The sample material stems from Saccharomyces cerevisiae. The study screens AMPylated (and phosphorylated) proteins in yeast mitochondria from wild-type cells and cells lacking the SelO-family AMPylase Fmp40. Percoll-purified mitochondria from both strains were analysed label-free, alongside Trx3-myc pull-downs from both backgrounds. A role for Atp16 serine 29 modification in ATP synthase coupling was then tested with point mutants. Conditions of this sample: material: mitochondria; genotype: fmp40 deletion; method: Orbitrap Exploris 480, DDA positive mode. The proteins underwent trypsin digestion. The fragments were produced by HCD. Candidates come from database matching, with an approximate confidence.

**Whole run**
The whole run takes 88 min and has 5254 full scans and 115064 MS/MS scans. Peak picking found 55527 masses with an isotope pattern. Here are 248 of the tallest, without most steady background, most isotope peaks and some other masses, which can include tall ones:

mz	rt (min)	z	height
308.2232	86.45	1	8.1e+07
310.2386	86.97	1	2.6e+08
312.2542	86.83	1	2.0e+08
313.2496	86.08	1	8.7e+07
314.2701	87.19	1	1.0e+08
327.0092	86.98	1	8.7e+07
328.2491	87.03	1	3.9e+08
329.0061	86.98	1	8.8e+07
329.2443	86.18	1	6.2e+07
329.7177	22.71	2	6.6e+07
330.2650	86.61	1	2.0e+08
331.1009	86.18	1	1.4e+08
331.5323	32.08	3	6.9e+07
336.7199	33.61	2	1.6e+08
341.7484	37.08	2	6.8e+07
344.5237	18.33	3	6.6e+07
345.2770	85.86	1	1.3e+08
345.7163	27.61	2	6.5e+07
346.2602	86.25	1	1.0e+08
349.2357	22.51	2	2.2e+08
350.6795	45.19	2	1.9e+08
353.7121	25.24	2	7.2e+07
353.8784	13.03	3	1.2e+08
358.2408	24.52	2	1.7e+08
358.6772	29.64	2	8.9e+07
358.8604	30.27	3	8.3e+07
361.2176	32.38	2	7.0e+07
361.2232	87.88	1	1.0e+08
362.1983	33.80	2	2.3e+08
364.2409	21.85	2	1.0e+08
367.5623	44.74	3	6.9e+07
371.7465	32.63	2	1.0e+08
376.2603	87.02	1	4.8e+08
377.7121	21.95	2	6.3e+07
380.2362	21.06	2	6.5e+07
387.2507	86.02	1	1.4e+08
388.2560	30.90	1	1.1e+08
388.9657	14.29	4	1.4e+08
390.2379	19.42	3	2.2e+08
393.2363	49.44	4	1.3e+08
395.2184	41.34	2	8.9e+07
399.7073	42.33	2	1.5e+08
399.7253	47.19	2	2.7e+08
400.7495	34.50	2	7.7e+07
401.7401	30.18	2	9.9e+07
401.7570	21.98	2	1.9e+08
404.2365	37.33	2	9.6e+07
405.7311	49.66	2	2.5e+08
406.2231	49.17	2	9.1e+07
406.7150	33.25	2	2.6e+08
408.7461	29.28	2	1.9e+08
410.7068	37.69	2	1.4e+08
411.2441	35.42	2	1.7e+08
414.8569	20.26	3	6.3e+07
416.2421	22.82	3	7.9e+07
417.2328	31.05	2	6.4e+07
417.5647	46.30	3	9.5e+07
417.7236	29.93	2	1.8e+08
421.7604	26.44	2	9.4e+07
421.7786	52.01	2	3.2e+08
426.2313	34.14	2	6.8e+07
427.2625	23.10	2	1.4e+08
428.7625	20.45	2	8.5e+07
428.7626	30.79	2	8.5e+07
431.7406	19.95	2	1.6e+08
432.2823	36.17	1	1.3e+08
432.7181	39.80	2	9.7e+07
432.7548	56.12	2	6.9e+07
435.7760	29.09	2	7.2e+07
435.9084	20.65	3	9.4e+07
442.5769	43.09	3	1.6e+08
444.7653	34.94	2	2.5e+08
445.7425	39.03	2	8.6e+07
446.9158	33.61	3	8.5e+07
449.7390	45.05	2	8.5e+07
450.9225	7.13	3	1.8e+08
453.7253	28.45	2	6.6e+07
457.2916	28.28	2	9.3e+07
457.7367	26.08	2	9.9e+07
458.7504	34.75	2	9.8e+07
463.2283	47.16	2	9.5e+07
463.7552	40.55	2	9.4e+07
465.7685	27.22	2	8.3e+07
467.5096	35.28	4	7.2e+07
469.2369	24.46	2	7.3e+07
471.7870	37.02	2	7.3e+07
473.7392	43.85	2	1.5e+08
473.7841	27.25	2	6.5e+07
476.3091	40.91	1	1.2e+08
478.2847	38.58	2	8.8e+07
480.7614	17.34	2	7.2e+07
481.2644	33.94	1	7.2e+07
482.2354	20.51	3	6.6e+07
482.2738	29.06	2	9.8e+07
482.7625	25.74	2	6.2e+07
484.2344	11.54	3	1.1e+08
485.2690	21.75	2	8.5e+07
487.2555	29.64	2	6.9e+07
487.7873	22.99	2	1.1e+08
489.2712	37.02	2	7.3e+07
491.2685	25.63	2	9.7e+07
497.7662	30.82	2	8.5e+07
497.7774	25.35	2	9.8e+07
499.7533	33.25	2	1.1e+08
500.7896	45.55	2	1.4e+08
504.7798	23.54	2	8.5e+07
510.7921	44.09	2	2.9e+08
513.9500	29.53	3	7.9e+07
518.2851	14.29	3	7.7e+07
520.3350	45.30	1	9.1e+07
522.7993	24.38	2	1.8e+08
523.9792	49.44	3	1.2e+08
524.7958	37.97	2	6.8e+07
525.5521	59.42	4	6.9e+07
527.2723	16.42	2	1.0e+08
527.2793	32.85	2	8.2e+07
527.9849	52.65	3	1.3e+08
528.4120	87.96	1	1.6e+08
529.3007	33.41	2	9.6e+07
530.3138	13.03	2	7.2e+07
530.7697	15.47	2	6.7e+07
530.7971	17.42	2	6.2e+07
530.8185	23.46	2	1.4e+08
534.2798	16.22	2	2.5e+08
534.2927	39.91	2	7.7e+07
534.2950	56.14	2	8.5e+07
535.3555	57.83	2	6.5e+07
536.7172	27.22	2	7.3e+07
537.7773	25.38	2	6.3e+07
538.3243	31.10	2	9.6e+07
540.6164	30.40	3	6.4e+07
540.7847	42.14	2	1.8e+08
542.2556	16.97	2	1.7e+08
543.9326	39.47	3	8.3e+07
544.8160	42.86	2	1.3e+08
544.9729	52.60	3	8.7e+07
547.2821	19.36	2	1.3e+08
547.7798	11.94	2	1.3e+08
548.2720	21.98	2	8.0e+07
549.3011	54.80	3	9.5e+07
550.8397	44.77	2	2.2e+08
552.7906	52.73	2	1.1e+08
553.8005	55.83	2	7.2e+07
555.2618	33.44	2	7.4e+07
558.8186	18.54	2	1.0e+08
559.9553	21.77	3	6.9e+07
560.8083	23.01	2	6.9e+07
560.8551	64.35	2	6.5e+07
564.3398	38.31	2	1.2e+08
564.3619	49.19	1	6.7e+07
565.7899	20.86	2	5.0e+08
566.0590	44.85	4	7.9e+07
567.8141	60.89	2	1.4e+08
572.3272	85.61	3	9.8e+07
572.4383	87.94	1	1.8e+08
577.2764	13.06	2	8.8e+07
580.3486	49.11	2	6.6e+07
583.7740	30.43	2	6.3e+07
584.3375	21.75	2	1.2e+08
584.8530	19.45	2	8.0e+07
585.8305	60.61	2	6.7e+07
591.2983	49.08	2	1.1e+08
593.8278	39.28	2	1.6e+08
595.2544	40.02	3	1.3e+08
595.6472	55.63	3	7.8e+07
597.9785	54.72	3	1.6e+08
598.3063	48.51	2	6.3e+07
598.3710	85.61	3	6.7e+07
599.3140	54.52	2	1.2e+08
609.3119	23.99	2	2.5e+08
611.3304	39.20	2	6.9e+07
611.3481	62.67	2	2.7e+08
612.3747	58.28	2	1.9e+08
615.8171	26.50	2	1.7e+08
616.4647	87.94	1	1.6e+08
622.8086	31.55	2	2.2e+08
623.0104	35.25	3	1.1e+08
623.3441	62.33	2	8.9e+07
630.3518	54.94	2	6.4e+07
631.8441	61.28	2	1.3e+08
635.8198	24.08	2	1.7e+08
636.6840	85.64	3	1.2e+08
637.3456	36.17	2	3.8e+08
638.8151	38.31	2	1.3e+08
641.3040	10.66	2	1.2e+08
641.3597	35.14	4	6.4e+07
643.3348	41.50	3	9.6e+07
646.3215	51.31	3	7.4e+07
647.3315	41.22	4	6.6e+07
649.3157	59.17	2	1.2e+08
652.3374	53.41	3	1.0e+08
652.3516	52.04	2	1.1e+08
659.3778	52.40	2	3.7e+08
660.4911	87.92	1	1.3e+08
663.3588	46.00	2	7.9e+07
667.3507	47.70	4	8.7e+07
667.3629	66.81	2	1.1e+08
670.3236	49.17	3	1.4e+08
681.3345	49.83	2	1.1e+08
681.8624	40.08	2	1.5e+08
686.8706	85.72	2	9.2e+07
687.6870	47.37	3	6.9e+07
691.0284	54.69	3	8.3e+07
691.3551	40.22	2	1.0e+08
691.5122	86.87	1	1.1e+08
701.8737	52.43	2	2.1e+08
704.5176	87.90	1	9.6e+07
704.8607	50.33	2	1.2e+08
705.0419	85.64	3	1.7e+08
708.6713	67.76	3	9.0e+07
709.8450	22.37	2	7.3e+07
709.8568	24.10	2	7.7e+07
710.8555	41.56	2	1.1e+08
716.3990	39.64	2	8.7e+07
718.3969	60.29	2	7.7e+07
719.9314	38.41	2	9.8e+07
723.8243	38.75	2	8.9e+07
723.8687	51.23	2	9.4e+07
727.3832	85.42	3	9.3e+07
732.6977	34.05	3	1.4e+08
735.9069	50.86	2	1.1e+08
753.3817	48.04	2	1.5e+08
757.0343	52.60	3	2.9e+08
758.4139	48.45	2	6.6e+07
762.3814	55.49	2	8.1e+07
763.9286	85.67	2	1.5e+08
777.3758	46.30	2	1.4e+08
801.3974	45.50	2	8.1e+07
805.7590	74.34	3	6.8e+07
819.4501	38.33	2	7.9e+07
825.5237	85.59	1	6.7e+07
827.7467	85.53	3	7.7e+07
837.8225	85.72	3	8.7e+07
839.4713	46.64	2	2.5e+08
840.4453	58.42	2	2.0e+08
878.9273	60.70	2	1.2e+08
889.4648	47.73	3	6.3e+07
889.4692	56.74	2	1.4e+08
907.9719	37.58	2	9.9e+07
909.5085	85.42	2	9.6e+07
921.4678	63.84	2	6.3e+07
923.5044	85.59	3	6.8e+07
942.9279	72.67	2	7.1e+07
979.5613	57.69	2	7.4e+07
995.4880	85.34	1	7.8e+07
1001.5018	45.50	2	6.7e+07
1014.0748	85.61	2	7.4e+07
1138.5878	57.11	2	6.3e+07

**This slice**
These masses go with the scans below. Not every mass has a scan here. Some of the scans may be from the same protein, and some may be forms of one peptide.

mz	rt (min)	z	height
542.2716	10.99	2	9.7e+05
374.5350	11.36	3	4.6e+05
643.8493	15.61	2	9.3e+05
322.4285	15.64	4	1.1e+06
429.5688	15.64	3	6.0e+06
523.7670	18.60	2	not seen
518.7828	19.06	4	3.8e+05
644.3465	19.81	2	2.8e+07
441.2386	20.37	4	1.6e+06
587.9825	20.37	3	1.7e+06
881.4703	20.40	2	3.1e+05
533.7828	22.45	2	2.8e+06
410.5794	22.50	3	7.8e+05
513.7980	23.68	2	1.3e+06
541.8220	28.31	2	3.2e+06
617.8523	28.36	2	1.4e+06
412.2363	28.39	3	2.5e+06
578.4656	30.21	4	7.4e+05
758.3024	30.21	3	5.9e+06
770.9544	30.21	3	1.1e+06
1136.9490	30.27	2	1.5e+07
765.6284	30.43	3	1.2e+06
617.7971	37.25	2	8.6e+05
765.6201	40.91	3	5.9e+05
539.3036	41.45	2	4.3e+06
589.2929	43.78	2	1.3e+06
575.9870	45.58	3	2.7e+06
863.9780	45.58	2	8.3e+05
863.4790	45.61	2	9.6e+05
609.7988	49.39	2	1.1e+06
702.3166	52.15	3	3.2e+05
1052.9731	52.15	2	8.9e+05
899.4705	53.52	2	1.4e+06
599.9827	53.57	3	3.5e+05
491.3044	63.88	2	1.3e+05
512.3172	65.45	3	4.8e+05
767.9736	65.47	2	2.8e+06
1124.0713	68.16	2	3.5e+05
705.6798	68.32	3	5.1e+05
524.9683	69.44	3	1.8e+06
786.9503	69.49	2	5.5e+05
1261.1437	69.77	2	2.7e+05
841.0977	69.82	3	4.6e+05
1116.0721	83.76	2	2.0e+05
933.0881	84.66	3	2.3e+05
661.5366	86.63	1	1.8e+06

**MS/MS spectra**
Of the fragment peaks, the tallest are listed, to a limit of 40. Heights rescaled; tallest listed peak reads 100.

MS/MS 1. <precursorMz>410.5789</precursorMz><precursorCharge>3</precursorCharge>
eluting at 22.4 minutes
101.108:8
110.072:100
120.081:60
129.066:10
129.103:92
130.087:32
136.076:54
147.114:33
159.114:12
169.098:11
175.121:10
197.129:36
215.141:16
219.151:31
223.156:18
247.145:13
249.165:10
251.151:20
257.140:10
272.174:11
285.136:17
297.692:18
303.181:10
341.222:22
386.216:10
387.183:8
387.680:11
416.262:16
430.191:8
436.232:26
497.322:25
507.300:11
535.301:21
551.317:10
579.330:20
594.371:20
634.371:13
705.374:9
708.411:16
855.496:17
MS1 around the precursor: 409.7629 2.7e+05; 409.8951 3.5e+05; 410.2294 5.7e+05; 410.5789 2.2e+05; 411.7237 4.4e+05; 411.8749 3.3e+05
Peak assignments: 175.12 [y1 +R], 272.17 [y2 +P], 497.32 [y4 +PK], 249.17 [y4(2+)], 594.37 [y5 +P], 297.69 [y5(2+)], 708.41 [y6 +N], 855.50 [y7 +F], 551.32 [y9(2+) +FV], 101.11 [a1], 120.08 [imm(F)]
First choice: KFVFNPPKPR [0.99]
From: Cytochrome c1, heme protein, mitochondrial (CYT1, P07143)

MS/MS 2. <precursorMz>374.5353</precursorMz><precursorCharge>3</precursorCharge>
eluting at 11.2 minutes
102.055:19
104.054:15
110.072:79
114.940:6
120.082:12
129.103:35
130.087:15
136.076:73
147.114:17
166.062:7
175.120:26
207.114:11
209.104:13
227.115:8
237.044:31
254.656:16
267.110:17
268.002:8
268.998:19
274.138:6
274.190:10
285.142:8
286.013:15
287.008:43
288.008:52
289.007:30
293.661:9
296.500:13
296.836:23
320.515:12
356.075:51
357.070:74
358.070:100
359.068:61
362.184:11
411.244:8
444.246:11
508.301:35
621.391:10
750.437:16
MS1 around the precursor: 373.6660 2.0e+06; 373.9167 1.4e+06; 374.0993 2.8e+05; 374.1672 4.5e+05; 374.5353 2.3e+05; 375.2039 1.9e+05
Peak assignments: 175.12 [y1 +R], 274.19 [y2 +V], 411.24 [y3 +H], 508.30 [y4 +P], 254.66 [y4(2+)], 621.39 [y5 +I], 750.44 [y6 +E], 444.25 [y7(2+) +H], 296.50 [y7(3+)], 207.11 [a2], 102.06 [imm(E)], 110.07 [imm(H)], 136.08 [imm(Y)]
First choice: YAHEIPHVR [0.99]
From: tRNA (guanine(26)-N(2))-dimethyltransferase, mitochondrial (TRM1, P15565)

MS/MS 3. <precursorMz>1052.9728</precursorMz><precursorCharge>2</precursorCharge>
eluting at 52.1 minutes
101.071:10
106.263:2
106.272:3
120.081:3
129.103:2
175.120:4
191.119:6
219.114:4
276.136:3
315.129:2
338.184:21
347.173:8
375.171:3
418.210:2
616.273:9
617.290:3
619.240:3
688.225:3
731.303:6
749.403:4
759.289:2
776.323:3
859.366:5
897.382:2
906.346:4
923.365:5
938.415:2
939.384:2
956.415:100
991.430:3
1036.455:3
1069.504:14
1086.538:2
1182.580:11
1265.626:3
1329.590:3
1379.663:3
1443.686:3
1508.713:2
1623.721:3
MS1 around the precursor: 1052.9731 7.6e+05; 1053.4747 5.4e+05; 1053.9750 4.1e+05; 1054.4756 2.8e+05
Peak assignments: 175.12 [y1 +R], 338.18 [y2 +Y], 616.27 [y4 +YD], 731.30 [y5 +D], 859.37 [y6 +Q], 956.42 [y7 +P], 1069.50 [y8 +L], 1182.58 [y9 +L], 1443.69 [y11 +NM[Oxidation]], 219.11 [b2 +AF], 347.17 [b3 +Q], 418.21 [b4 +A], 776.32 [b7 +DEN], 923.37 [b8 +M[Oxidation]], 1036.46 [b9 +L], 938.42 [y7-H2O], 939.38 [y7-NH3], 1265.63 [y10-CH4SO], 1379.66 [y11-CH4SO], 1508.71 [y12-CH4SO], 759.29 [b7-NH3], 906.35 [b8-NH3], 191.12 [a2], 276.14 [internal FQ], 315.13 [internal QAD], 375.17 [internal NM[Oxidation]L], 619.24 [internal PQDYD], 101.07 [imm(Q)], 120.08 [imm(F)]
First choice: AFQADENM[Oxidation]LLPQDYDYR [0.99]
From: Mitochondrial translation optimization protein 1 (MTO1, P53070)

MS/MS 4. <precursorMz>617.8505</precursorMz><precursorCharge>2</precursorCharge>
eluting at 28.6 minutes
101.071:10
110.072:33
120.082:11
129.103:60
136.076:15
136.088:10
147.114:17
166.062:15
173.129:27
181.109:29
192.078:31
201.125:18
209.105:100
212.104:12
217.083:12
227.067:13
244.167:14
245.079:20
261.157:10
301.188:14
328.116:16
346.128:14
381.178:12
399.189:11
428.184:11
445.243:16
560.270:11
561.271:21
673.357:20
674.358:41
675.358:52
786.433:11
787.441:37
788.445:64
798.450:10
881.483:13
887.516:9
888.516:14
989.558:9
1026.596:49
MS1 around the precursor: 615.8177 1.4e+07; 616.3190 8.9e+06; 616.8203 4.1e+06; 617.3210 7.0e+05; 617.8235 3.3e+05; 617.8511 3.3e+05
Peak assignments: 147.11 [y1 +K], 261.16 [y2 +N], 1026.60 [y9], 209.11 [b2 +AH], 129.10 [y1-H2O], 181.11 [a2], 101.07 [imm(Q)], 110.07 [imm(H)]
First choice: AHPNLSLLQNK [0.90]
From: Mitochondrial translation optimization protein 1 (MTO1, P53070)

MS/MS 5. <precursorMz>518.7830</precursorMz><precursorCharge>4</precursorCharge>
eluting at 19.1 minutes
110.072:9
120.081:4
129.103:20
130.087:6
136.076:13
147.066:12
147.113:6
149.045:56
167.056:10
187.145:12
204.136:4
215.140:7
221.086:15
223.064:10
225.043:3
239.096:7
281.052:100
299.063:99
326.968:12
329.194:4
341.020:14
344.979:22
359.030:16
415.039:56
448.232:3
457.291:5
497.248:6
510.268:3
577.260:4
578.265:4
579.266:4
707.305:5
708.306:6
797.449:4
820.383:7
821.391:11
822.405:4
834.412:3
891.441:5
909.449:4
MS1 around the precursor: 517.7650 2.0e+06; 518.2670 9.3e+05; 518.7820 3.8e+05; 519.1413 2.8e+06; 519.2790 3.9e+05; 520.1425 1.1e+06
Peak assignments: 329.19 [y3 +GPR], 457.29 [y4 +K], 797.45 [y14(2+)], 110.07 [imm(H)]
First choice: NNLHQSIHIQDTTIKGPR [0.60] or anything else [0.40]
From: Mitochondrial translation optimization protein 1 (MTO1, P53070), if the peptide is right

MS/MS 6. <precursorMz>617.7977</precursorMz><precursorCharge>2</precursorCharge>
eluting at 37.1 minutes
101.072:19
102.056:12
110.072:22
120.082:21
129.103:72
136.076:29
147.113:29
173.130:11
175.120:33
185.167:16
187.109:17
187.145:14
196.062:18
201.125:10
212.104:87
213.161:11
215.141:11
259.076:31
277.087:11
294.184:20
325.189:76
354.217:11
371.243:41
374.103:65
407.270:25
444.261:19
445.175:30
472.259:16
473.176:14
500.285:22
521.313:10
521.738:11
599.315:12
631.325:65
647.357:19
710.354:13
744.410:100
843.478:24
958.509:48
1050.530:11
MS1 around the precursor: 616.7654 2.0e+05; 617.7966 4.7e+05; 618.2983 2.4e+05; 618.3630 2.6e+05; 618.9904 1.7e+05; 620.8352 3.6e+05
Peak assignments: 175.12 [y1 +R], 371.24 [y3 +PV], 500.29 [y4 +E], 631.33 [y5 +M], 744.41 [y6 +L], 843.48 [y7 +V], 958.51 [y8 +D], 277.09 [b2 +EM[Oxidation]], 354.22 [y3-NH3], 259.08 [b2-H2O], 374.10 [b3-H2O], 473.18 [b4-H2O], 102.06 [a1], 185.17 [internal VL-CO], 213.16 [internal VL]
First choice: EM[Oxidation]DVLMEPVR [0.99]
From: Protein MSS51, mitochondrial (MSS51, P32335)

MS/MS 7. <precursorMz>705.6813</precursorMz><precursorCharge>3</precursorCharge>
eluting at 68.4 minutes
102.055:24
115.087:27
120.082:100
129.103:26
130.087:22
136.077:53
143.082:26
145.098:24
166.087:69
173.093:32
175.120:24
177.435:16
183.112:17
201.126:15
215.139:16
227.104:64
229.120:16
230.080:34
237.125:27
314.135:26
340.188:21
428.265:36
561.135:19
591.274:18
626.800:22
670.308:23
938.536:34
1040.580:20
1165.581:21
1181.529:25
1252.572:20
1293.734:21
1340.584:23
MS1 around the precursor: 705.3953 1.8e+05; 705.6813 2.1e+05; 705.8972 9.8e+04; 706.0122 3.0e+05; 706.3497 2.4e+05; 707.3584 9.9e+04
Peak assignments: no ion series assigned
First choice: unassigned

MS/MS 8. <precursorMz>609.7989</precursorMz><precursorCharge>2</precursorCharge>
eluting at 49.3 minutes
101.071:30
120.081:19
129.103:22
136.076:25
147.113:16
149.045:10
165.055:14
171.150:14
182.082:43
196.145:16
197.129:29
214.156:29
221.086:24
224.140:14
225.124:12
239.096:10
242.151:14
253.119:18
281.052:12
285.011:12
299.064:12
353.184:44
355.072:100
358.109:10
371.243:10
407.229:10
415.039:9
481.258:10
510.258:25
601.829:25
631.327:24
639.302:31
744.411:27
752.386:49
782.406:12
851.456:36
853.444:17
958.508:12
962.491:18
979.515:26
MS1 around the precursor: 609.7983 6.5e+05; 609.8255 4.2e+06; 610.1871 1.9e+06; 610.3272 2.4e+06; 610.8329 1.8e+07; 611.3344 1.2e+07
Relative to scan 6, this peptide measures about 16.00 Da lighter. Recurring here: scan 6's y3, y5, y6 and y8.
Peak assignments: 371.24 [y3 +PVR], 631.33 [y5 +ME], 744.41 [y6 +L], 958.51 [y8 +DV], 358.11 [b3-H2O]
First choice: EMDVLMEPVR [0.90]
From: Protein MSS51, mitochondrial (MSS51, P32335)

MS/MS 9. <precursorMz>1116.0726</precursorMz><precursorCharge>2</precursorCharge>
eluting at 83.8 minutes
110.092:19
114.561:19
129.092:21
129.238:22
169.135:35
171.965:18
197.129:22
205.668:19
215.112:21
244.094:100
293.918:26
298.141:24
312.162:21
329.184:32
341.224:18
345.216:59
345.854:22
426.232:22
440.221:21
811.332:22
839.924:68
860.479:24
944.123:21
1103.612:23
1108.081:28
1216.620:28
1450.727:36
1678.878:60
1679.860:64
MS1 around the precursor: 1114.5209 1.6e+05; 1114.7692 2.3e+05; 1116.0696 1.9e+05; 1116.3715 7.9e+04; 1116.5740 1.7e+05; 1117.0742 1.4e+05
Peak assignments: 345.22 [y3 +PTK], 860.48 [y8], 1216.62 [y11 +LNE], 1450.73 [y13 +SF], 839.92 [y15(2+) +PM], 244.09 [b3 +GDA]
First choice: GDALPVPMSFLNETVSVEPTK [0.90]
From: Mitochondrial translation optimization protein 1 (MTO1, P53070)

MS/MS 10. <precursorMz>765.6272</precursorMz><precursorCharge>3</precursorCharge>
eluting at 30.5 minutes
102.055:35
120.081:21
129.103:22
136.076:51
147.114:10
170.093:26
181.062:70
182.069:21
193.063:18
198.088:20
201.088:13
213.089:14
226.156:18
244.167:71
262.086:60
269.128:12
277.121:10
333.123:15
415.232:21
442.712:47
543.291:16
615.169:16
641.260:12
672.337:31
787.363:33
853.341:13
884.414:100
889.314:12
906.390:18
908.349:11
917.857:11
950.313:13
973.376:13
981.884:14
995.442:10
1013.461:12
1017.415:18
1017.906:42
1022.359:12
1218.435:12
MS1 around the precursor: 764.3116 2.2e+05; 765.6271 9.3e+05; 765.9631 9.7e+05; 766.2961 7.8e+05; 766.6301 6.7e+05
Peak assignments: 147.11 [y1 +K], 244.17 [y2 +P], 415.23 [y4 +GN], 543.29 [y5 +Q], 672.34 [y6 +E], 787.36 [y7 +D], 884.41 [y8 +P], 442.71 [y8(2+)], 1013.46 [y9 +E], 981.88 [y16(2+)], 262.09 [b2 +NM[Oxidation]], 333.12 [b3 +A], 129.10 [y1-H2O], 226.16 [y2-H2O], 995.44 [y9-H2O], 908.35 [y15-H2O(2+)], 973.38 [y16-NH3(2+)], 198.09 [b2-CH4SO], 269.13 [b3-CH4SO], 1218.44 [b10-CH4SO], 201.09 [internal AE], 213.09 [internal PD], 277.12 [internal EF], 641.26 [internal PDEQGN], 102.06 [imm(E)], 120.08 [imm(F)], 136.08 [imm(Y)]
First choice: NM[Oxidation]AEEFEYDDEPDEQGNPK + a sodium ion in place of a proton (+21.982 Da) (site open) [0.90]
From: Cytochrome c1, heme protein, mitochondrial (CYT1, P07143)

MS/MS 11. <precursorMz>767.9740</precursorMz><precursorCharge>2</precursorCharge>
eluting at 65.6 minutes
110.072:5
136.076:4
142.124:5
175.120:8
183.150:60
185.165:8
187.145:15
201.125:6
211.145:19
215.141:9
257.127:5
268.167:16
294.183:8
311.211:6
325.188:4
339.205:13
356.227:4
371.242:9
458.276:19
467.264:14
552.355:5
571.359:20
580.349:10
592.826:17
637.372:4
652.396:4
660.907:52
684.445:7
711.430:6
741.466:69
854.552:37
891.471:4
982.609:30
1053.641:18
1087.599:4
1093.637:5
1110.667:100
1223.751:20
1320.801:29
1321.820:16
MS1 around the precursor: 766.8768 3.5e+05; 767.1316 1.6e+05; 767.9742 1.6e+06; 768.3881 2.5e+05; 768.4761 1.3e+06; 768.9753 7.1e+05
Peak assignments: 175.12 [y1 +R], 371.24 [y3 +PV], 458.28 [y4 +S], 571.36 [y5 +I], 684.45 [y6 +I], 741.47 [y7 +G], 854.55 [y8 +L], 982.61 [y9 +Q], 1053.64 [y10 +A], 1110.67 [y11 +G], 1223.75 [y12 +I], 1320.80 [y13 +P], 660.91 [y13(2+)], 711.43 [y14(2+) +T], 215.14 [b2 +LT], 1093.64 [y11-NH3], 652.40 [y13-NH3(2+)], 294.18 [b3-H2O], 187.15 [a2], 183.15 [internal PI-CO], 201.13 [internal IS], 211.15 [internal PI], 257.13 [internal GAQ], 268.17 [internal PIG], 339.21 [internal PIGA], 467.26 [internal PIGAQ], 580.35 [internal PIGAQL]
First choice: LTPIGAQLGIISPVR [0.99]
From: Mitochondrial translation optimization protein 1 (MTO1, P53070)

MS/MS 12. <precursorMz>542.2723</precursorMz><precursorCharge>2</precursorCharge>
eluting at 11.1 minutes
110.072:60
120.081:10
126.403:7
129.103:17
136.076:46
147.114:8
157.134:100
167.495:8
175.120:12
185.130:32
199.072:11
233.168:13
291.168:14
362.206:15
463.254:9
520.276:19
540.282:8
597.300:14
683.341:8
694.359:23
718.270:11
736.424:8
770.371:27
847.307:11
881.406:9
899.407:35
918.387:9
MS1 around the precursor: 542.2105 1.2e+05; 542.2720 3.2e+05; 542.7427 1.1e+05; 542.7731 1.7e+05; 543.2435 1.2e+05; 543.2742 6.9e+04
Peak assignments: 147.11 [y1 +K], 291.17 [y3 +SG], 362.21 [y4 +A], 463.25 [y5 +T], 520.28 [y6 +G], 683.34 [y7 +Y], 770.37 [y8 +S], 185.13 [b2 +AI], 129.10 [y1-H2O], 881.41 [y9-H2O], 157.13 [a2], 136.08 [imm(Y)]
First choice: AIESYGTASGK [0.99]
From: Peptidyl-prolyl cis-trans isomerase C, mitochondrial (CPR3, P25719)

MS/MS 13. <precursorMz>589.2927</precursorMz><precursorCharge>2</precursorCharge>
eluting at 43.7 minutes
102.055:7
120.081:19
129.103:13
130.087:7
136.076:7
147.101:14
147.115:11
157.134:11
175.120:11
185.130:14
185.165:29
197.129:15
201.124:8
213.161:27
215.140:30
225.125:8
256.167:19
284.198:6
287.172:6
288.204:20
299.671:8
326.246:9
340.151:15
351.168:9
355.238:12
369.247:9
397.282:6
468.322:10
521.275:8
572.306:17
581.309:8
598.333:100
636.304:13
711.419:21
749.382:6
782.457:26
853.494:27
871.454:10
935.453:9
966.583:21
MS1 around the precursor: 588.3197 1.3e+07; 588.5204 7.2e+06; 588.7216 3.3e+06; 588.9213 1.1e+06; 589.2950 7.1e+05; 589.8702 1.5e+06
Peak assignments: 147.12 [y1 +K], 351.17 [y3 +M[Oxidation]G], 521.28 [y5 +GL], 636.30 [y6 +D], 749.38 [y7 +L], 935.45 [y9 +DA], 129.10 [y1-H2O], 130.09 [y1-NH3], 287.17 [y3-CH4SO], 572.31 [y6-CH4SO], 871.45 [y9-CH4SO], 225.13 [b2-H2O], 340.15 [b3-H2O], 102.06 [a1], 215.14 [a2]
First choice: EIDALDGLM[Oxidation]GK [0.99]
From: Mitochondrial translation optimization protein 1 (MTO1, P53070)
Probably mixed in: LVLAAIPPTQR/2 at m/z 589.87, with 175.12 [y1], 213.16 [b2], 326.25 [b3], 397.28 [b4], 598.33 [y5], 711.42 [y6], 782.46 [y7], 853.49 [y8]

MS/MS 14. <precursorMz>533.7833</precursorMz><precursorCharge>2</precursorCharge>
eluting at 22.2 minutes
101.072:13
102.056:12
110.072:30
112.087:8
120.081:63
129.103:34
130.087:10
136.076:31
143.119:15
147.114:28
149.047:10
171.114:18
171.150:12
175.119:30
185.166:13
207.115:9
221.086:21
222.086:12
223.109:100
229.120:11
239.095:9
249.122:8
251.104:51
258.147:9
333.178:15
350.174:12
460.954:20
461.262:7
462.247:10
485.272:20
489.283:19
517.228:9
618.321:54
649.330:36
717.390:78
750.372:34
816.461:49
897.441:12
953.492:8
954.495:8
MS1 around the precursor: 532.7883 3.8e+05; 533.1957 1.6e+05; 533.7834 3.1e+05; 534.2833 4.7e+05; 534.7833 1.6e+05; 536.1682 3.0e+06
Peak assignments: 175.12 [y1 +R], 489.28 [y4 +VQS], 618.32 [y5 +E], 717.39 [y6 +V], 816.46 [y7 +V], 251.10 [b2 +SY], 350.17 [b3 +V], 223.11 [a2], 229.12 [internal VE], 101.07 [imm(Q)], 102.06 [imm(E)], 112.09 [imm(R-NH3)], 136.08 [imm(Y)]
First choice: SYVVEVQSR [0.99]
From: NAD-specific glutamate dehydrogenase (GDH2, P33327)

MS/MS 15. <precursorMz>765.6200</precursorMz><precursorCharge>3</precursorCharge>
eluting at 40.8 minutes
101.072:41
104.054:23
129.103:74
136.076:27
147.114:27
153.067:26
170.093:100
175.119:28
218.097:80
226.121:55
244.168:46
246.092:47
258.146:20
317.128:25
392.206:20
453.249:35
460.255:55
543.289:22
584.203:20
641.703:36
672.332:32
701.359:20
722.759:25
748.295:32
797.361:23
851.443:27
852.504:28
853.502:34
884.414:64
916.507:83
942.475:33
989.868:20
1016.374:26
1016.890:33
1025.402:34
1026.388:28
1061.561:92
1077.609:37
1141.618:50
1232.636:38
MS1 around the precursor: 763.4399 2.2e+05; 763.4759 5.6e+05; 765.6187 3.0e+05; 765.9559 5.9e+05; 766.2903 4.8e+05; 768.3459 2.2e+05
Peak assignments: 147.11 [y1 +K], 244.17 [y2 +P], 543.29 [y5 +QGN], 672.33 [y6 +E], 884.41 [y8 +PD], 722.76 [y12(2+)], 989.87 [y16(2+)], 1025.40 [y17(2+) +A], 246.09 [b2 +NM], 317.13 [b3 +A], 129.10 [y1-H2O], 1016.37 [y17-H2O(2+)], 1016.89 [y17-NH3(2+)], 218.10 [a2], 101.07 [imm(Q)], 104.05 [imm(M)], 136.08 [imm(Y)]
First choice: NMAEEFEYDDEPDEQGNPK plus a potassium ion in place of a proton (+37.956 Da), site not determined [0.40] or anything else [0.60]
From: Cytochrome c1, heme protein, mitochondrial (CYT1, P07143), if the peptide is right

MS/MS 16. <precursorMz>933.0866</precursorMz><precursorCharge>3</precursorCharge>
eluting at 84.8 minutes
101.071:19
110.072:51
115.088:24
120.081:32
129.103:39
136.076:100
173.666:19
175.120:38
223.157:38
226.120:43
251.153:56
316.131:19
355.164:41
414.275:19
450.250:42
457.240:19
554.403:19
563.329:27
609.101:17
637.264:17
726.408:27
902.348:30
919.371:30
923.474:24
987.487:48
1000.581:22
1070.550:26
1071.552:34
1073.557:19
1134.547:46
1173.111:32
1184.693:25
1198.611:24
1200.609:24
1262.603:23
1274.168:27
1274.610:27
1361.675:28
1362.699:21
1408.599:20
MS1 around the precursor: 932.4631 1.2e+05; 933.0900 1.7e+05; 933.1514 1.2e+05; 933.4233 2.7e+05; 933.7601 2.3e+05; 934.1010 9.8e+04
Peak assignments: 175.12 [y1 +R], 450.25 [y4 +AGF], 563.33 [y5 +I], 726.41 [y6 +Y], 987.49 [y8 +NM[Oxidation]], 1134.55 [y9 +F], 1262.60 [y10 +Q], 316.13 [b2 +WE], 919.37 [b7], 923.47 [y8-CH4SO], 1070.55 [y9-CH4SO], 1198.61 [y10-CH4SO], 1361.68 [y11-CH4SO], 902.35 [b7-NH3], 355.16 [internal PQE], 101.07 [imm(Q)], 120.08 [imm(F)], 136.08 [imm(Y)], 1071.55 [y9-CH4SO isotope]
First choice: WELNDM[Oxidation]NPQEVYQFNM[Oxidation]YIAGFR [0.90]
From: Protein MSS51, mitochondrial (MSS51, P32335)

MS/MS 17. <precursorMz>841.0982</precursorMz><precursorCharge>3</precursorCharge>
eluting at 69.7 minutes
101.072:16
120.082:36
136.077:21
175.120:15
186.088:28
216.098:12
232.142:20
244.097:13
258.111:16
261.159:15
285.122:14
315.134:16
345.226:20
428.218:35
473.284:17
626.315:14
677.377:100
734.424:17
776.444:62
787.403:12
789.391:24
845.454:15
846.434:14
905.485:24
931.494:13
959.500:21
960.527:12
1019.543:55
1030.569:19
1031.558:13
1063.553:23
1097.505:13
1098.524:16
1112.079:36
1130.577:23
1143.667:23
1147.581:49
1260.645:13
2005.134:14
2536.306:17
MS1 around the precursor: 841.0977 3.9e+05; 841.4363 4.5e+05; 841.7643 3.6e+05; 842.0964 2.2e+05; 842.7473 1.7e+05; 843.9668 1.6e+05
Peak assignments: 175.12 [y1 +R], 232.14 [y2 +G], 345.23 [y3 +L], 473.28 [y4 +Q], 677.38 [y6 +GF], 776.44 [y7 +V], 905.49 [y8 +E], 1019.54 [y9 +N], 1147.58 [y10 +Q], 1260.65 [y11 +L], 428.22 [b4], 626.32 [b6 +PT], 789.39 [b7 +Y], 959.50 [b9 +GI], 1130.58 [y10-NH3], 931.49 [a9], 216.10 [internal NT], 258.11 [internal EQ], 315.13 [internal GEQ], 101.07 [imm(Q)], 120.08 [imm(F)], 136.08 [imm(Y)]
First choice: IGEQPTYGISNTLQNEVGFQLGR [0.99]
From: Mitochondrial translation optimization protein 1 (MTO1, P53070)

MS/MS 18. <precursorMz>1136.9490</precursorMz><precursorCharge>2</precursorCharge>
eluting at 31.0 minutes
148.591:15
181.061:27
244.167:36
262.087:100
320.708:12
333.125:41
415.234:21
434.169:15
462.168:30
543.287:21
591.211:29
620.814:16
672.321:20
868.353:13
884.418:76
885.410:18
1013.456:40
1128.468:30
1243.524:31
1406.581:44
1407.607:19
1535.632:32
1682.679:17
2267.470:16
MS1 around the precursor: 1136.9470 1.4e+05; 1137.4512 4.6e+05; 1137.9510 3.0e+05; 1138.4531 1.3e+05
Relative to scan 10, this peptide measures about 21.98 Da lighter. Shared peaks include scan 10's b2, b3, y2, y4, y5, y6, y8 and y9.
Peak assignments: 244.17 [y2 +PK], 415.23 [y4 +GN], 543.29 [y5 +Q], 672.32 [y6 +E], 884.42 [y8 +PD], 1013.46 [y9 +E], 1128.47 [y10 +D], 1243.52 [y11 +D], 1406.58 [y12 +Y], 1535.63 [y13 +E], 1682.68 [y14 +F], 262.09 [b2 +NM[Oxidation]], 333.13 [b3 +A], 462.17 [b4 +E], 591.21 [b5 +E]
First choice: NM[Oxidation]AEEFEYDDEPDEQGNPK [0.99]
From: Cytochrome c1, heme protein, mitochondrial (CYT1, P07143)

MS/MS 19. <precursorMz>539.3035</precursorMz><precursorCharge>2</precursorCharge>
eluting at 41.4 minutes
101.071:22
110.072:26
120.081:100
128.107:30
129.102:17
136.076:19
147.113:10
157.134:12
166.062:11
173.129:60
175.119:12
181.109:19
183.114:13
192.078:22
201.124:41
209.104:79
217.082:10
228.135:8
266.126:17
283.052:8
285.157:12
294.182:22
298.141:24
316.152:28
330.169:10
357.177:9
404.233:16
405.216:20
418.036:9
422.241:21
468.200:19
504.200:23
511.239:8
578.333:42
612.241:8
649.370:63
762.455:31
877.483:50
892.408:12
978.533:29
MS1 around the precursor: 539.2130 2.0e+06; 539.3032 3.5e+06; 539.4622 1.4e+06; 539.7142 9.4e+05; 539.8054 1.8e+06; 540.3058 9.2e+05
Peak assignments: 147.11 [y1 +K], 294.18 [y2 +F], 422.24 [y3 +Q], 578.33 [y5 +GV], 649.37 [y6 +A], 762.46 [y7 +L], 877.48 [y8 +D], 978.53 [y9 +T], 201.12 [b2 +VT], 316.15 [b3 +D], 129.10 [y1-H2O], 404.23 [y3-H2O], 405.22 [y3-NH3], 183.11 [b2-H2O], 298.14 [b3-H2O], 173.13 [a2], 217.08 [internal TD], 228.14 [internal VQ], 285.16 [internal GVQ], 330.17 [internal TDL], 357.18 [internal DLAG], 101.07 [imm(Q)], 120.08 [imm(F)]
First choice: VTDLAGVQFK [0.99]
From: Mitochondrial translation optimization protein 1 (MTO1, P53070)

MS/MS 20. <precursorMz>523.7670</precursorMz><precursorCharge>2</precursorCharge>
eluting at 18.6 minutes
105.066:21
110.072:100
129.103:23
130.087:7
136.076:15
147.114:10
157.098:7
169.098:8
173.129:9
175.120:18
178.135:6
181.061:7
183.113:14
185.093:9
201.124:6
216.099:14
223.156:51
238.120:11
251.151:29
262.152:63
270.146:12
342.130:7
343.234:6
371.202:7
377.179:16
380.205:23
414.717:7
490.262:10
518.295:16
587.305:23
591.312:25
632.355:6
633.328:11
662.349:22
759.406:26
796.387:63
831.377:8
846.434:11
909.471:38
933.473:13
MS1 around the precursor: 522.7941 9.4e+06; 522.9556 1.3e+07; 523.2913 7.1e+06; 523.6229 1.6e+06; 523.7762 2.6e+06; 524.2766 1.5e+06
Peak assignments: 175.12 [y1 +R], 518.30 [y4 +ETI], 633.33 [y5 +D], 796.39 [y6 +Y], 909.47 [y7 +L], 251.15 [b2 +HL], 223.16 [a2], 110.07 [imm(H)], 136.08 [imm(Y)]
First choice: HLYDETIR [0.99]
From: Mitochondrial translation optimization protein 1 (MTO1, P53070)

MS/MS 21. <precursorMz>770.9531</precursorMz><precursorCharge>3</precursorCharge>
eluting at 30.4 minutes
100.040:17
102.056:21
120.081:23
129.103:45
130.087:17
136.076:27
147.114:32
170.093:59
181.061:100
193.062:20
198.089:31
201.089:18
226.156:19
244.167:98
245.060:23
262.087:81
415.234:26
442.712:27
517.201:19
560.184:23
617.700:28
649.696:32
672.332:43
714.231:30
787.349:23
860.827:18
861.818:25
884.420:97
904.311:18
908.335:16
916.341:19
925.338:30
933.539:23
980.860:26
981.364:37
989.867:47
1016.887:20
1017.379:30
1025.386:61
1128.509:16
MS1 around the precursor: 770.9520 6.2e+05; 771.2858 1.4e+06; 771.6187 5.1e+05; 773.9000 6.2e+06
Against scan 18, the neutral mass is about 37.95 Da heavier. Shared peaks include scan 18's b2, y2, y4, y6 and y8.
Peak assignments: 147.11 [y1 +K], 244.17 [y2 +P], 415.23 [y4 +GN], 672.33 [y6 +EQ], 787.35 [y7 +D], 884.42 [y8 +P], 442.71 [y8(2+)], 860.83 [y14(2+)], 925.34 [y15(2+) +E], 989.87 [y16(2+) +E], 1025.39 [y17(2+) +A], 262.09 [b2 +NM[Oxidation]], 129.10 [y1-H2O], 130.09 [y1-NH3], 226.16 [y2-H2O], 916.34 [y15-H2O(2+)], 980.86 [y16-H2O(2+)], 981.36 [y16-NH3(2+)], 1016.89 [y17-NH3(2+)], 198.09 [b2-CH4SO], 245.06 [b2-NH3], 201.09 [internal AE], 102.06 [imm(E)], 120.08 [imm(F)], 136.08 [imm(Y)]
First choice: NM[Oxidation]AEEFEYDDEPDEQGNPK plus a potassium ion in place of a proton (+37.956 Da), site not determined [0.90]
From: Cytochrome c1, heme protein, mitochondrial (CYT1, P07143)

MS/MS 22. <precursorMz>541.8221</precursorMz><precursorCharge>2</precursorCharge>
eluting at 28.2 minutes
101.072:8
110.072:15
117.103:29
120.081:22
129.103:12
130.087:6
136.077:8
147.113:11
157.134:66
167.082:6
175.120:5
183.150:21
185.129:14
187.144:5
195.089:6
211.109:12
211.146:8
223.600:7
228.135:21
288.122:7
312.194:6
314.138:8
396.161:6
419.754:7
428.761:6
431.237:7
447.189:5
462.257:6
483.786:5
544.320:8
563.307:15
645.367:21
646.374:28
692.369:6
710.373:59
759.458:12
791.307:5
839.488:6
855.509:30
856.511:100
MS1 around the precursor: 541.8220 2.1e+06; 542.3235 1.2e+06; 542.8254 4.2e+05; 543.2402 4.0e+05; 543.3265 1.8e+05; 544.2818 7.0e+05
Peak assignments: 175.12 [y1 +R], 431.24 [y4 +GQA], 544.32 [y5 +I], 645.37 [y6 +T], 855.51 [y8 +PL], 228.14 [b2 +VQ], 211.11 [b2-NH3], 101.07 [imm(Q)]
First choice: VQPLTIGQAR [0.99]
From: Mitochondrial translation optimization protein 1 (MTO1, P53070)

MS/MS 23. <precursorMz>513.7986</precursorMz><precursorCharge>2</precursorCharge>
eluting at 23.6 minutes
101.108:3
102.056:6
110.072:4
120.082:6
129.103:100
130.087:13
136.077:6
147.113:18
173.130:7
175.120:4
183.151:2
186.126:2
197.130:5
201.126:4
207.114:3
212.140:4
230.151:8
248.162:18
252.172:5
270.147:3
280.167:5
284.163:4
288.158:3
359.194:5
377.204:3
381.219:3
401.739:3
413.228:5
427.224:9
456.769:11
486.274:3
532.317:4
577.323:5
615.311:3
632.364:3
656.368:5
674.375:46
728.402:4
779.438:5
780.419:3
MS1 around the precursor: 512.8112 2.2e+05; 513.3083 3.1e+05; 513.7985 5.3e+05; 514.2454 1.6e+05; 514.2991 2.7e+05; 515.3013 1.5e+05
Peak assignments: 147.11 [y1 +K], 248.16 [y2 +T], 377.20 [y3 +E], 577.32 [y5 +SL], 674.38 [y6 +P], 401.74 [y7(2+) +K], 779.44 [b7], 129.10 [y1-H2O], 130.09 [y1-NH3], 230.15 [y2-H2O], 359.19 [y3-H2O], 656.37 [y6-H2O], 207.11 [b2-H2O], 381.22 [b7-H2O(2+)], 197.13 [a2], 427.22 [internal PSLE], 101.11 [imm(K)], 102.06 [imm(E)]
First choice: [Gln->pyro-Glu]-QLKPSLETK [0.99]
From: Mitochondrial translation optimization protein 1 (MTO1, P53070)

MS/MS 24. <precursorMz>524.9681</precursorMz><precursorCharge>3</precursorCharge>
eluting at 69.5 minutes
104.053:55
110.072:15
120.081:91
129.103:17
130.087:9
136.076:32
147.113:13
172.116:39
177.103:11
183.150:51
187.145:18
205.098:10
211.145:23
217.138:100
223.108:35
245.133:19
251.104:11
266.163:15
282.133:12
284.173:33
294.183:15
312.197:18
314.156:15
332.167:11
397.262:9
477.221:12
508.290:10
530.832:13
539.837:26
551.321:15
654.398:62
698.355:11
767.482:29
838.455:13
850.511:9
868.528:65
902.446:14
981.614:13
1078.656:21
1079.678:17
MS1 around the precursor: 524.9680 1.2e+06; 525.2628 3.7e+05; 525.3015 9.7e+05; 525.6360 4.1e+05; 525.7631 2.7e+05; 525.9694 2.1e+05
Peak assignments: 147.11 [y1 +K], 284.17 [y2 +H], 397.26 [y3 +L], 654.40 [y6 +GSL], 767.48 [y7 +I], 868.53 [y8 +T], 981.61 [y9 +I], 1078.66 [y10 +P], 539.84 [y10(2+)], 245.13 [b2 +ML], 332.17 [b3 +S], 129.10 [y1-H2O], 130.09 [y1-NH3], 266.16 [y2-H2O], 850.51 [y8-H2O], 530.83 [y10-H2O(2+)], 314.16 [b3-H2O], 477.22 [b4-H2O], 217.14 [a2], 183.15 [internal PI-CO], 211.15 [internal PI], 223.11 [internal SY-CO], 251.10 [internal SY], 104.05 [imm(M)], 110.07 [imm(H)], 136.08 [imm(Y)]
First choice: MLSYPITIGSLLHK [0.99]
From: Protein MSS51, mitochondrial (MSS51, P32335)

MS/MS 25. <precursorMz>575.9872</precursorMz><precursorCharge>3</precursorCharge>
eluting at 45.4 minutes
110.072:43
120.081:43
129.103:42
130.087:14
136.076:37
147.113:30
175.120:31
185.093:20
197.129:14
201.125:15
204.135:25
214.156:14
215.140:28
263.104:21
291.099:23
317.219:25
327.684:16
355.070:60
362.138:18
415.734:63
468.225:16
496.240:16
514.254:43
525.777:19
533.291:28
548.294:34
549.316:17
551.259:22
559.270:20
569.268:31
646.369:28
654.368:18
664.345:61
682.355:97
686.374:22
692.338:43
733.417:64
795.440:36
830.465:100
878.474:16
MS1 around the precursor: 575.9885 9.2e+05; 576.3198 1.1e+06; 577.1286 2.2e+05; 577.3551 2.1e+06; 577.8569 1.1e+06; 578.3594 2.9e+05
Peak assignments: 147.11 [y1 +K], 204.14 [y2 +G], 317.22 [y3 +I], 533.29 [y5 +TD], 646.37 [y6 +L], 733.42 [y7 +S], 830.47 [y8 +P], 415.73 [y8(2+)], 468.23 [b5], 569.27 [b6 +T], 682.36 [b7 +L], 795.44 [b8 +I], 129.10 [y1-H2O], 130.09 [y1-NH3], 551.26 [b6-H2O], 664.35 [b7-H2O], 878.47 [b9-H2O], 185.09 [internal PS], 197.13 [internal TL-H2O], 201.13 [internal SL], 215.14 [internal TL], 514.25 [internal PSLTD], 110.07 [imm(H)]
First choice: TGAHTTLITPSLTDIGK [0.99]
From: Mitochondrial translation optimization protein 1 (MTO1, P53070)

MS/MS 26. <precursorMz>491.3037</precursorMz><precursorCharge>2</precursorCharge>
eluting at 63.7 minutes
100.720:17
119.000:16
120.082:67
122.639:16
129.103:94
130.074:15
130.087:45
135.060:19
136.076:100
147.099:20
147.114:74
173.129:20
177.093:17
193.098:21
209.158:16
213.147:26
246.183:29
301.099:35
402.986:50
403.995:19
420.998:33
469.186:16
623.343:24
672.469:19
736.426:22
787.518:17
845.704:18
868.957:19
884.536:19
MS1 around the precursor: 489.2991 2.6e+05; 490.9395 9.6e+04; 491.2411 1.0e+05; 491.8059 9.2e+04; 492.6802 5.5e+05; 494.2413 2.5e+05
Peak assignments: 147.11 [y1 +K], 246.18 [y2 +V], 672.47 [y6], 623.34 [b6], 736.43 [b7 +I], 129.10 [y1-H2O], 130.09 [y1-NH3]
First choice: PPDLSLIVK [0.99]
From: Cytochrome c1, heme protein, mitochondrial (CYT1, P07143)

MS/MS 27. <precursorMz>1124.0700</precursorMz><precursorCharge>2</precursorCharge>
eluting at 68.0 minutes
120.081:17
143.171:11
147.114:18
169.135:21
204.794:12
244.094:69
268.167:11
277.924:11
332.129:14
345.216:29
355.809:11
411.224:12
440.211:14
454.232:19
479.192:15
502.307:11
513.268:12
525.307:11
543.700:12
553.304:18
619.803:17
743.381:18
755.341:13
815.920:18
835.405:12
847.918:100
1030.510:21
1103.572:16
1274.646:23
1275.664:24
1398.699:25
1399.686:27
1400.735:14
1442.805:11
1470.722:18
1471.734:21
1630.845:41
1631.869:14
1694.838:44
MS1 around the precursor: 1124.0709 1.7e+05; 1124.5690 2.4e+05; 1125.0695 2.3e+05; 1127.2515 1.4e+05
Relative to scan 9, the neutral mass is about 15.99 Da heavier. Shared peaks include that scan's b3 and y3. Shifted by that mass, divided by the ion's charge: scan 9's y15(2+) to 847.92.
Peak assignments: 147.11 [y1 +K], 345.22 [y3 +PT], 1103.57 [y10], 1694.84 [y15], 847.92 [y15(2+)], 244.09 [b3 +GDA], 454.23 [b5 +LP], 553.30 [b6 +V], 1630.85 [y15-CH4SO], 815.92 [y15-CH4SO(2+)], 1470.72 [b14-H2O], 525.31 [a6], 332.13 [internal PM[Oxidation]S], 120.08 [imm(F)], 1471.73 [b14-H2O isotope]
First choice: GDALPVPM[Oxidation]SFLNETVSVEPTK [0.90]
From: Mitochondrial translation optimization protein 1 (MTO1, P53070)

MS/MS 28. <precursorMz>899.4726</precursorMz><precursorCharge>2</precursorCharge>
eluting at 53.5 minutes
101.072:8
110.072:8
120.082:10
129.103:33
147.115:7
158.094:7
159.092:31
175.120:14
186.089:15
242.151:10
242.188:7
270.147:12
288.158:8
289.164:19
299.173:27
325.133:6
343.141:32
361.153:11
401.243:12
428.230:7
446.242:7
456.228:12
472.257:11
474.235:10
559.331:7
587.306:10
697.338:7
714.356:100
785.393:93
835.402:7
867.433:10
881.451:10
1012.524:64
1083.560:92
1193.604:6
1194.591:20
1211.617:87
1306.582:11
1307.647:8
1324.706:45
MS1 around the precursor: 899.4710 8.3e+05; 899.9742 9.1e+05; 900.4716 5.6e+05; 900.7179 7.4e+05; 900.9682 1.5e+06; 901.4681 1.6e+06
Peak assignments: 175.12 [y1 +R], 289.16 [y2 +N], 714.36 [y6], 785.39 [y7 +A], 1012.52 [y9 +NI], 1083.56 [y10 +A], 1211.62 [y11 +Q], 1324.71 [y12 +L], 361.15 [b3 +WSS], 474.24 [b4 +L], 158.09 [y1-NH3], 881.45 [y8-NH3], 1193.60 [y11-H2O], 1194.59 [y11-NH3], 343.14 [b3-H2O], 456.23 [b4-H2O], 446.24 [a4], 186.09 [internal AN], 242.15 [internal LQ], 270.15 [internal SSL-H2O], 288.16 [internal SSL], 299.17 [internal ANI], 401.24 [internal SSLL], 101.07 [imm(Q)], 159.09 [imm(W)]
First choice: WSSLLQANIAPQAENR [0.99]
From: Mitochondrial translation optimization protein 1 (MTO1, P53070)

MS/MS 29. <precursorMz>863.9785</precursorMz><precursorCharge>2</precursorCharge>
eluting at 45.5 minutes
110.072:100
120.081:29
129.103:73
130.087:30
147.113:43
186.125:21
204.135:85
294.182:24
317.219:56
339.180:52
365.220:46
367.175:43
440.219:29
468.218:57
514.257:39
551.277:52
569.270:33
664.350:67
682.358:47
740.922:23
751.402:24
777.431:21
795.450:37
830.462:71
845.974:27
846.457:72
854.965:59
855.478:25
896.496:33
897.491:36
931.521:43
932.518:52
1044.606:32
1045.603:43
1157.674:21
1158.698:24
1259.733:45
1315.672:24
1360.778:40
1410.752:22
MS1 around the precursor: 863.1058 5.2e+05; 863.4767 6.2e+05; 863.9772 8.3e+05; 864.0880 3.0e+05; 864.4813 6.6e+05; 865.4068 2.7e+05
Peak assignments: 147.11 [y1 +K], 204.14 [y2 +G], 317.22 [y3 +I], 830.46 [y8], 931.52 [y9 +T], 1044.61 [y10 +I], 1157.67 [y11 +L], 367.18 [b4], 468.22 [b5 +T], 569.27 [b6 +T], 682.36 [b7 +L], 795.45 [b8 +I], 896.50 [b9 +T], 129.10 [y1-H2O], 130.09 [y1-NH3], 186.13 [y2-H2O], 664.35 [b7-H2O], 777.43 [b8-H2O], 339.18 [a4], 854.97 [precursor-NH3(2+)], 110.07 [imm(H)], 932.52 [y9 isotope], 1045.60 [y10 isotope]
First choice: TGAHTTLITPSLTDIGK at M+1 [0.99]
From: Mitochondrial translation optimization protein 1 (MTO1, P53070)

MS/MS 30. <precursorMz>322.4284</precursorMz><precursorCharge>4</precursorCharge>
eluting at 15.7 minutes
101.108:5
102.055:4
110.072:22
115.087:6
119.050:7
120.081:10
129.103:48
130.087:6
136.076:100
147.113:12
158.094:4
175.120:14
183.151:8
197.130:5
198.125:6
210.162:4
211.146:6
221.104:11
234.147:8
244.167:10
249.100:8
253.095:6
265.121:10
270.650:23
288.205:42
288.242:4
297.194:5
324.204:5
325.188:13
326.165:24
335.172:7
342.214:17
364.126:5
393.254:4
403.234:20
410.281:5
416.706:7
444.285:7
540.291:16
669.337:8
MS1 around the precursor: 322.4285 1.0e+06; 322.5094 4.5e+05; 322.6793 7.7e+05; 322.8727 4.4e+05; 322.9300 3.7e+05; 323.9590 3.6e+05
Peak assignments: 175.12 [y1 +R], 288.21 [y2 +L], 403.23 [y3 +D], 540.29 [y4 +H], 270.65 [y4(2+)], 669.34 [y5 +E], 335.17 [y5(2+)], 416.71 [y6(2+) +Y], 342.21 [b3 +KVN], 158.09 [y1-NH3], 326.17 [y5-H2O(2+)], 210.16 [b2-H2O], 211.15 [b2-NH3], 324.20 [b3-H2O], 325.19 [b3-NH3], 101.11 [a1], 253.10 [internal HD], 102.06 [imm(E)], 110.07 [imm(H)], 136.08 [imm(Y)]
First choice: KVNIYEHDLR [0.99]
From: Protein MSS51, mitochondrial (MSS51, P32335)

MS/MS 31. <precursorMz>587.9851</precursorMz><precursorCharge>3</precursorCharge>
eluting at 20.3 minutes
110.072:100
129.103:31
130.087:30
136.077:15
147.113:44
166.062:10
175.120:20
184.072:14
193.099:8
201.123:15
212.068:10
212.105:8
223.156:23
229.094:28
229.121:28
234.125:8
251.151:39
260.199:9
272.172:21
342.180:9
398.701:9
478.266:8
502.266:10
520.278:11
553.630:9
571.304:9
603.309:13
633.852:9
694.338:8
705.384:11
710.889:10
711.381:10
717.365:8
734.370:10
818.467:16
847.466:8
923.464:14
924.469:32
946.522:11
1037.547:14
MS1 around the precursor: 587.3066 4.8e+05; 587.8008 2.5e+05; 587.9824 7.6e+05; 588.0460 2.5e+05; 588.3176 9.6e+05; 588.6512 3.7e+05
Peak assignments: 147.11 [y1 +K], 260.20 [y2 +I], 705.38 [y6], 818.47 [y7 +I], 478.27 [y8(2+) +H], 710.89 [y12(2+)], 229.09 [b2 +NN], 342.18 [b3 +L], 694.34 [b6 +HQS], 129.10 [y1-H2O], 130.09 [y1-NH3], 633.85 [y11-NH3(2+)], 212.07 [b2-NH3], 520.28 [b9-H2O(2+)], 201.12 [internal SI], 223.16 [internal LH-CO], 251.15 [internal LH], 110.07 [imm(H)]
First choice: NNLHQSIHIQDTTIK [0.99]
From: Mitochondrial translation optimization protein 1 (MTO1, P53070)

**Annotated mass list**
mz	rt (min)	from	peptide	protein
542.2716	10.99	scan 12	AIESYGTASGK	CPR3
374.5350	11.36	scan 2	YAHEIPHVR	TRM1
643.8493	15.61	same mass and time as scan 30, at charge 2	KVNIYEHDLR	MSS51
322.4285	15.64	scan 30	KVNIYEHDLR	MSS51
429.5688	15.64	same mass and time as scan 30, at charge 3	KVNIYEHDLR	MSS51
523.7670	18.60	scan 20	HLYDETIR	MTO1
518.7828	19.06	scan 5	NNLHQSIHIQDTTIKGPR (uncertain)	MTO1, if the peptide is right
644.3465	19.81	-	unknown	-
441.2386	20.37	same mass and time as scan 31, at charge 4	NNLHQSIHIQDTTIK	MTO1
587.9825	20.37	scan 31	NNLHQSIHIQDTTIK	MTO1
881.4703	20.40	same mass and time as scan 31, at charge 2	NNLHQSIHIQDTTIK	MTO1
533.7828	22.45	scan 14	SYVVEVQSR	GDH2
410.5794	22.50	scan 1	KFVFNPPKPR	CYT1
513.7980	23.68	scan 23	[Gln->pyro-Glu]-QLKPSLETK	MTO1
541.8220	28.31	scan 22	VQPLTIGQAR	MTO1
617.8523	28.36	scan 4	AHPNLSLLQNK	MTO1
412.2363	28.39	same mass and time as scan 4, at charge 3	AHPNLSLLQNK	MTO1
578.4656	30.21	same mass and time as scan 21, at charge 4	NM[Oxidation]AEEFEYDDEPDEQGNPK with a potassium ion in place of a proton (+37.956 Da) (unlocalised)	CYT1
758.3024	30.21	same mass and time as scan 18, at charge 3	NM[Oxidation]AEEFEYDDEPDEQGNPK	CYT1
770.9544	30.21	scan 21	NM[Oxidation]AEEFEYDDEPDEQGNPK with a potassium ion in place of a proton (+37.956 Da) (unlocalised)	CYT1
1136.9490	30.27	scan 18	NM[Oxidation]AEEFEYDDEPDEQGNPK	CYT1
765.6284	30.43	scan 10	NM[Oxidation]AEEFEYDDEPDEQGNPK and a sodium ion in place of a proton (+21.982 Da), position not fixed by the fragments	CYT1
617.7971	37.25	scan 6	EM[Oxidation]DVLMEPVR	MSS51
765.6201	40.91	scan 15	NMAEEFEYDDEPDEQGNPK with a potassium ion in place of a proton (+37.956 Da) (unlocalised) (only a guess)	CYT1, if the peptide is right
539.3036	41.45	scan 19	VTDLAGVQFK	MTO1
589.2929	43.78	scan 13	EIDALDGLM[Oxidation]GK	MTO1
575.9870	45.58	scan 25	TGAHTTLITPSLTDIGK	MTO1
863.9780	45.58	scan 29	TGAHTTLITPSLTDIGK at M+1	MTO1
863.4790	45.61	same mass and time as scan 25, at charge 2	TGAHTTLITPSLTDIGK	MTO1
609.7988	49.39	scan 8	EMDVLMEPVR	MSS51
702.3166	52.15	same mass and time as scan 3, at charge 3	AFQADENM[Oxidation]LLPQDYDYR	MTO1
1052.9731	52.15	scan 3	AFQADENM[Oxidation]LLPQDYDYR	MTO1
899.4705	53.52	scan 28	WSSLLQANIAPQAENR	MTO1
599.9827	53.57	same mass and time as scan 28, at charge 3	WSSLLQANIAPQAENR	MTO1
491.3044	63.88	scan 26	PPDLSLIVK	CYT1
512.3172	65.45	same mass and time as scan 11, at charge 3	LTPIGAQLGIISPVR	MTO1
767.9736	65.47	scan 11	LTPIGAQLGIISPVR	MTO1
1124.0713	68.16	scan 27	GDALPVPM[Oxidation]SFLNETVSVEPTK	MTO1
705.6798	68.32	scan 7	unknown	-
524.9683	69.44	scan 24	MLSYPITIGSLLHK	MSS51
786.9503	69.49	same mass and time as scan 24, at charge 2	MLSYPITIGSLLHK	MSS51
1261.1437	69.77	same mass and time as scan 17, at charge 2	IGEQPTYGISNTLQNEVGFQLGR	MTO1
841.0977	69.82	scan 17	IGEQPTYGISNTLQNEVGFQLGR	MTO1
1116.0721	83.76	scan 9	GDALPVPMSFLNETVSVEPTK	MTO1
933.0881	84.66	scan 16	WELNDM[Oxidation]NPQEVYQFNM[Oxidation]YIAGFR	MSS51
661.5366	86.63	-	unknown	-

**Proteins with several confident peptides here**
- Scans 1, 10, 18, 21 and 26: 3 peptides of Cytochrome c1, heme protein, mitochondrial (CYT1, P07143). These scans cover residues 127-145, 174-182 and 299-308 of its 309 residues. Scan 15 may belong here too.
- Scans 3, 4, 9, 11, 13, 17, 19, 20, 22, 23, 25, 27, 28, 29 and 31: 13 peptides of Mitochondrial translation optimization protein 1 (MTO1, P53070). These scans cover residues 58-74, 92-112, 147-157, 213-235, 259-279, 298-312, 392-400, 489-503, 512-519, 531-546, 603-619 and 635-644 of its 669 residues. Scan 5 may belong here too.
- Scans 6, 8, 16, 24 and 30: 4 peptides of Protein MSS51, mitochondrial (MSS51, P32335). These scans cover residues 127-136, 185-198, 388-397 and 405-426 of its 436 residues.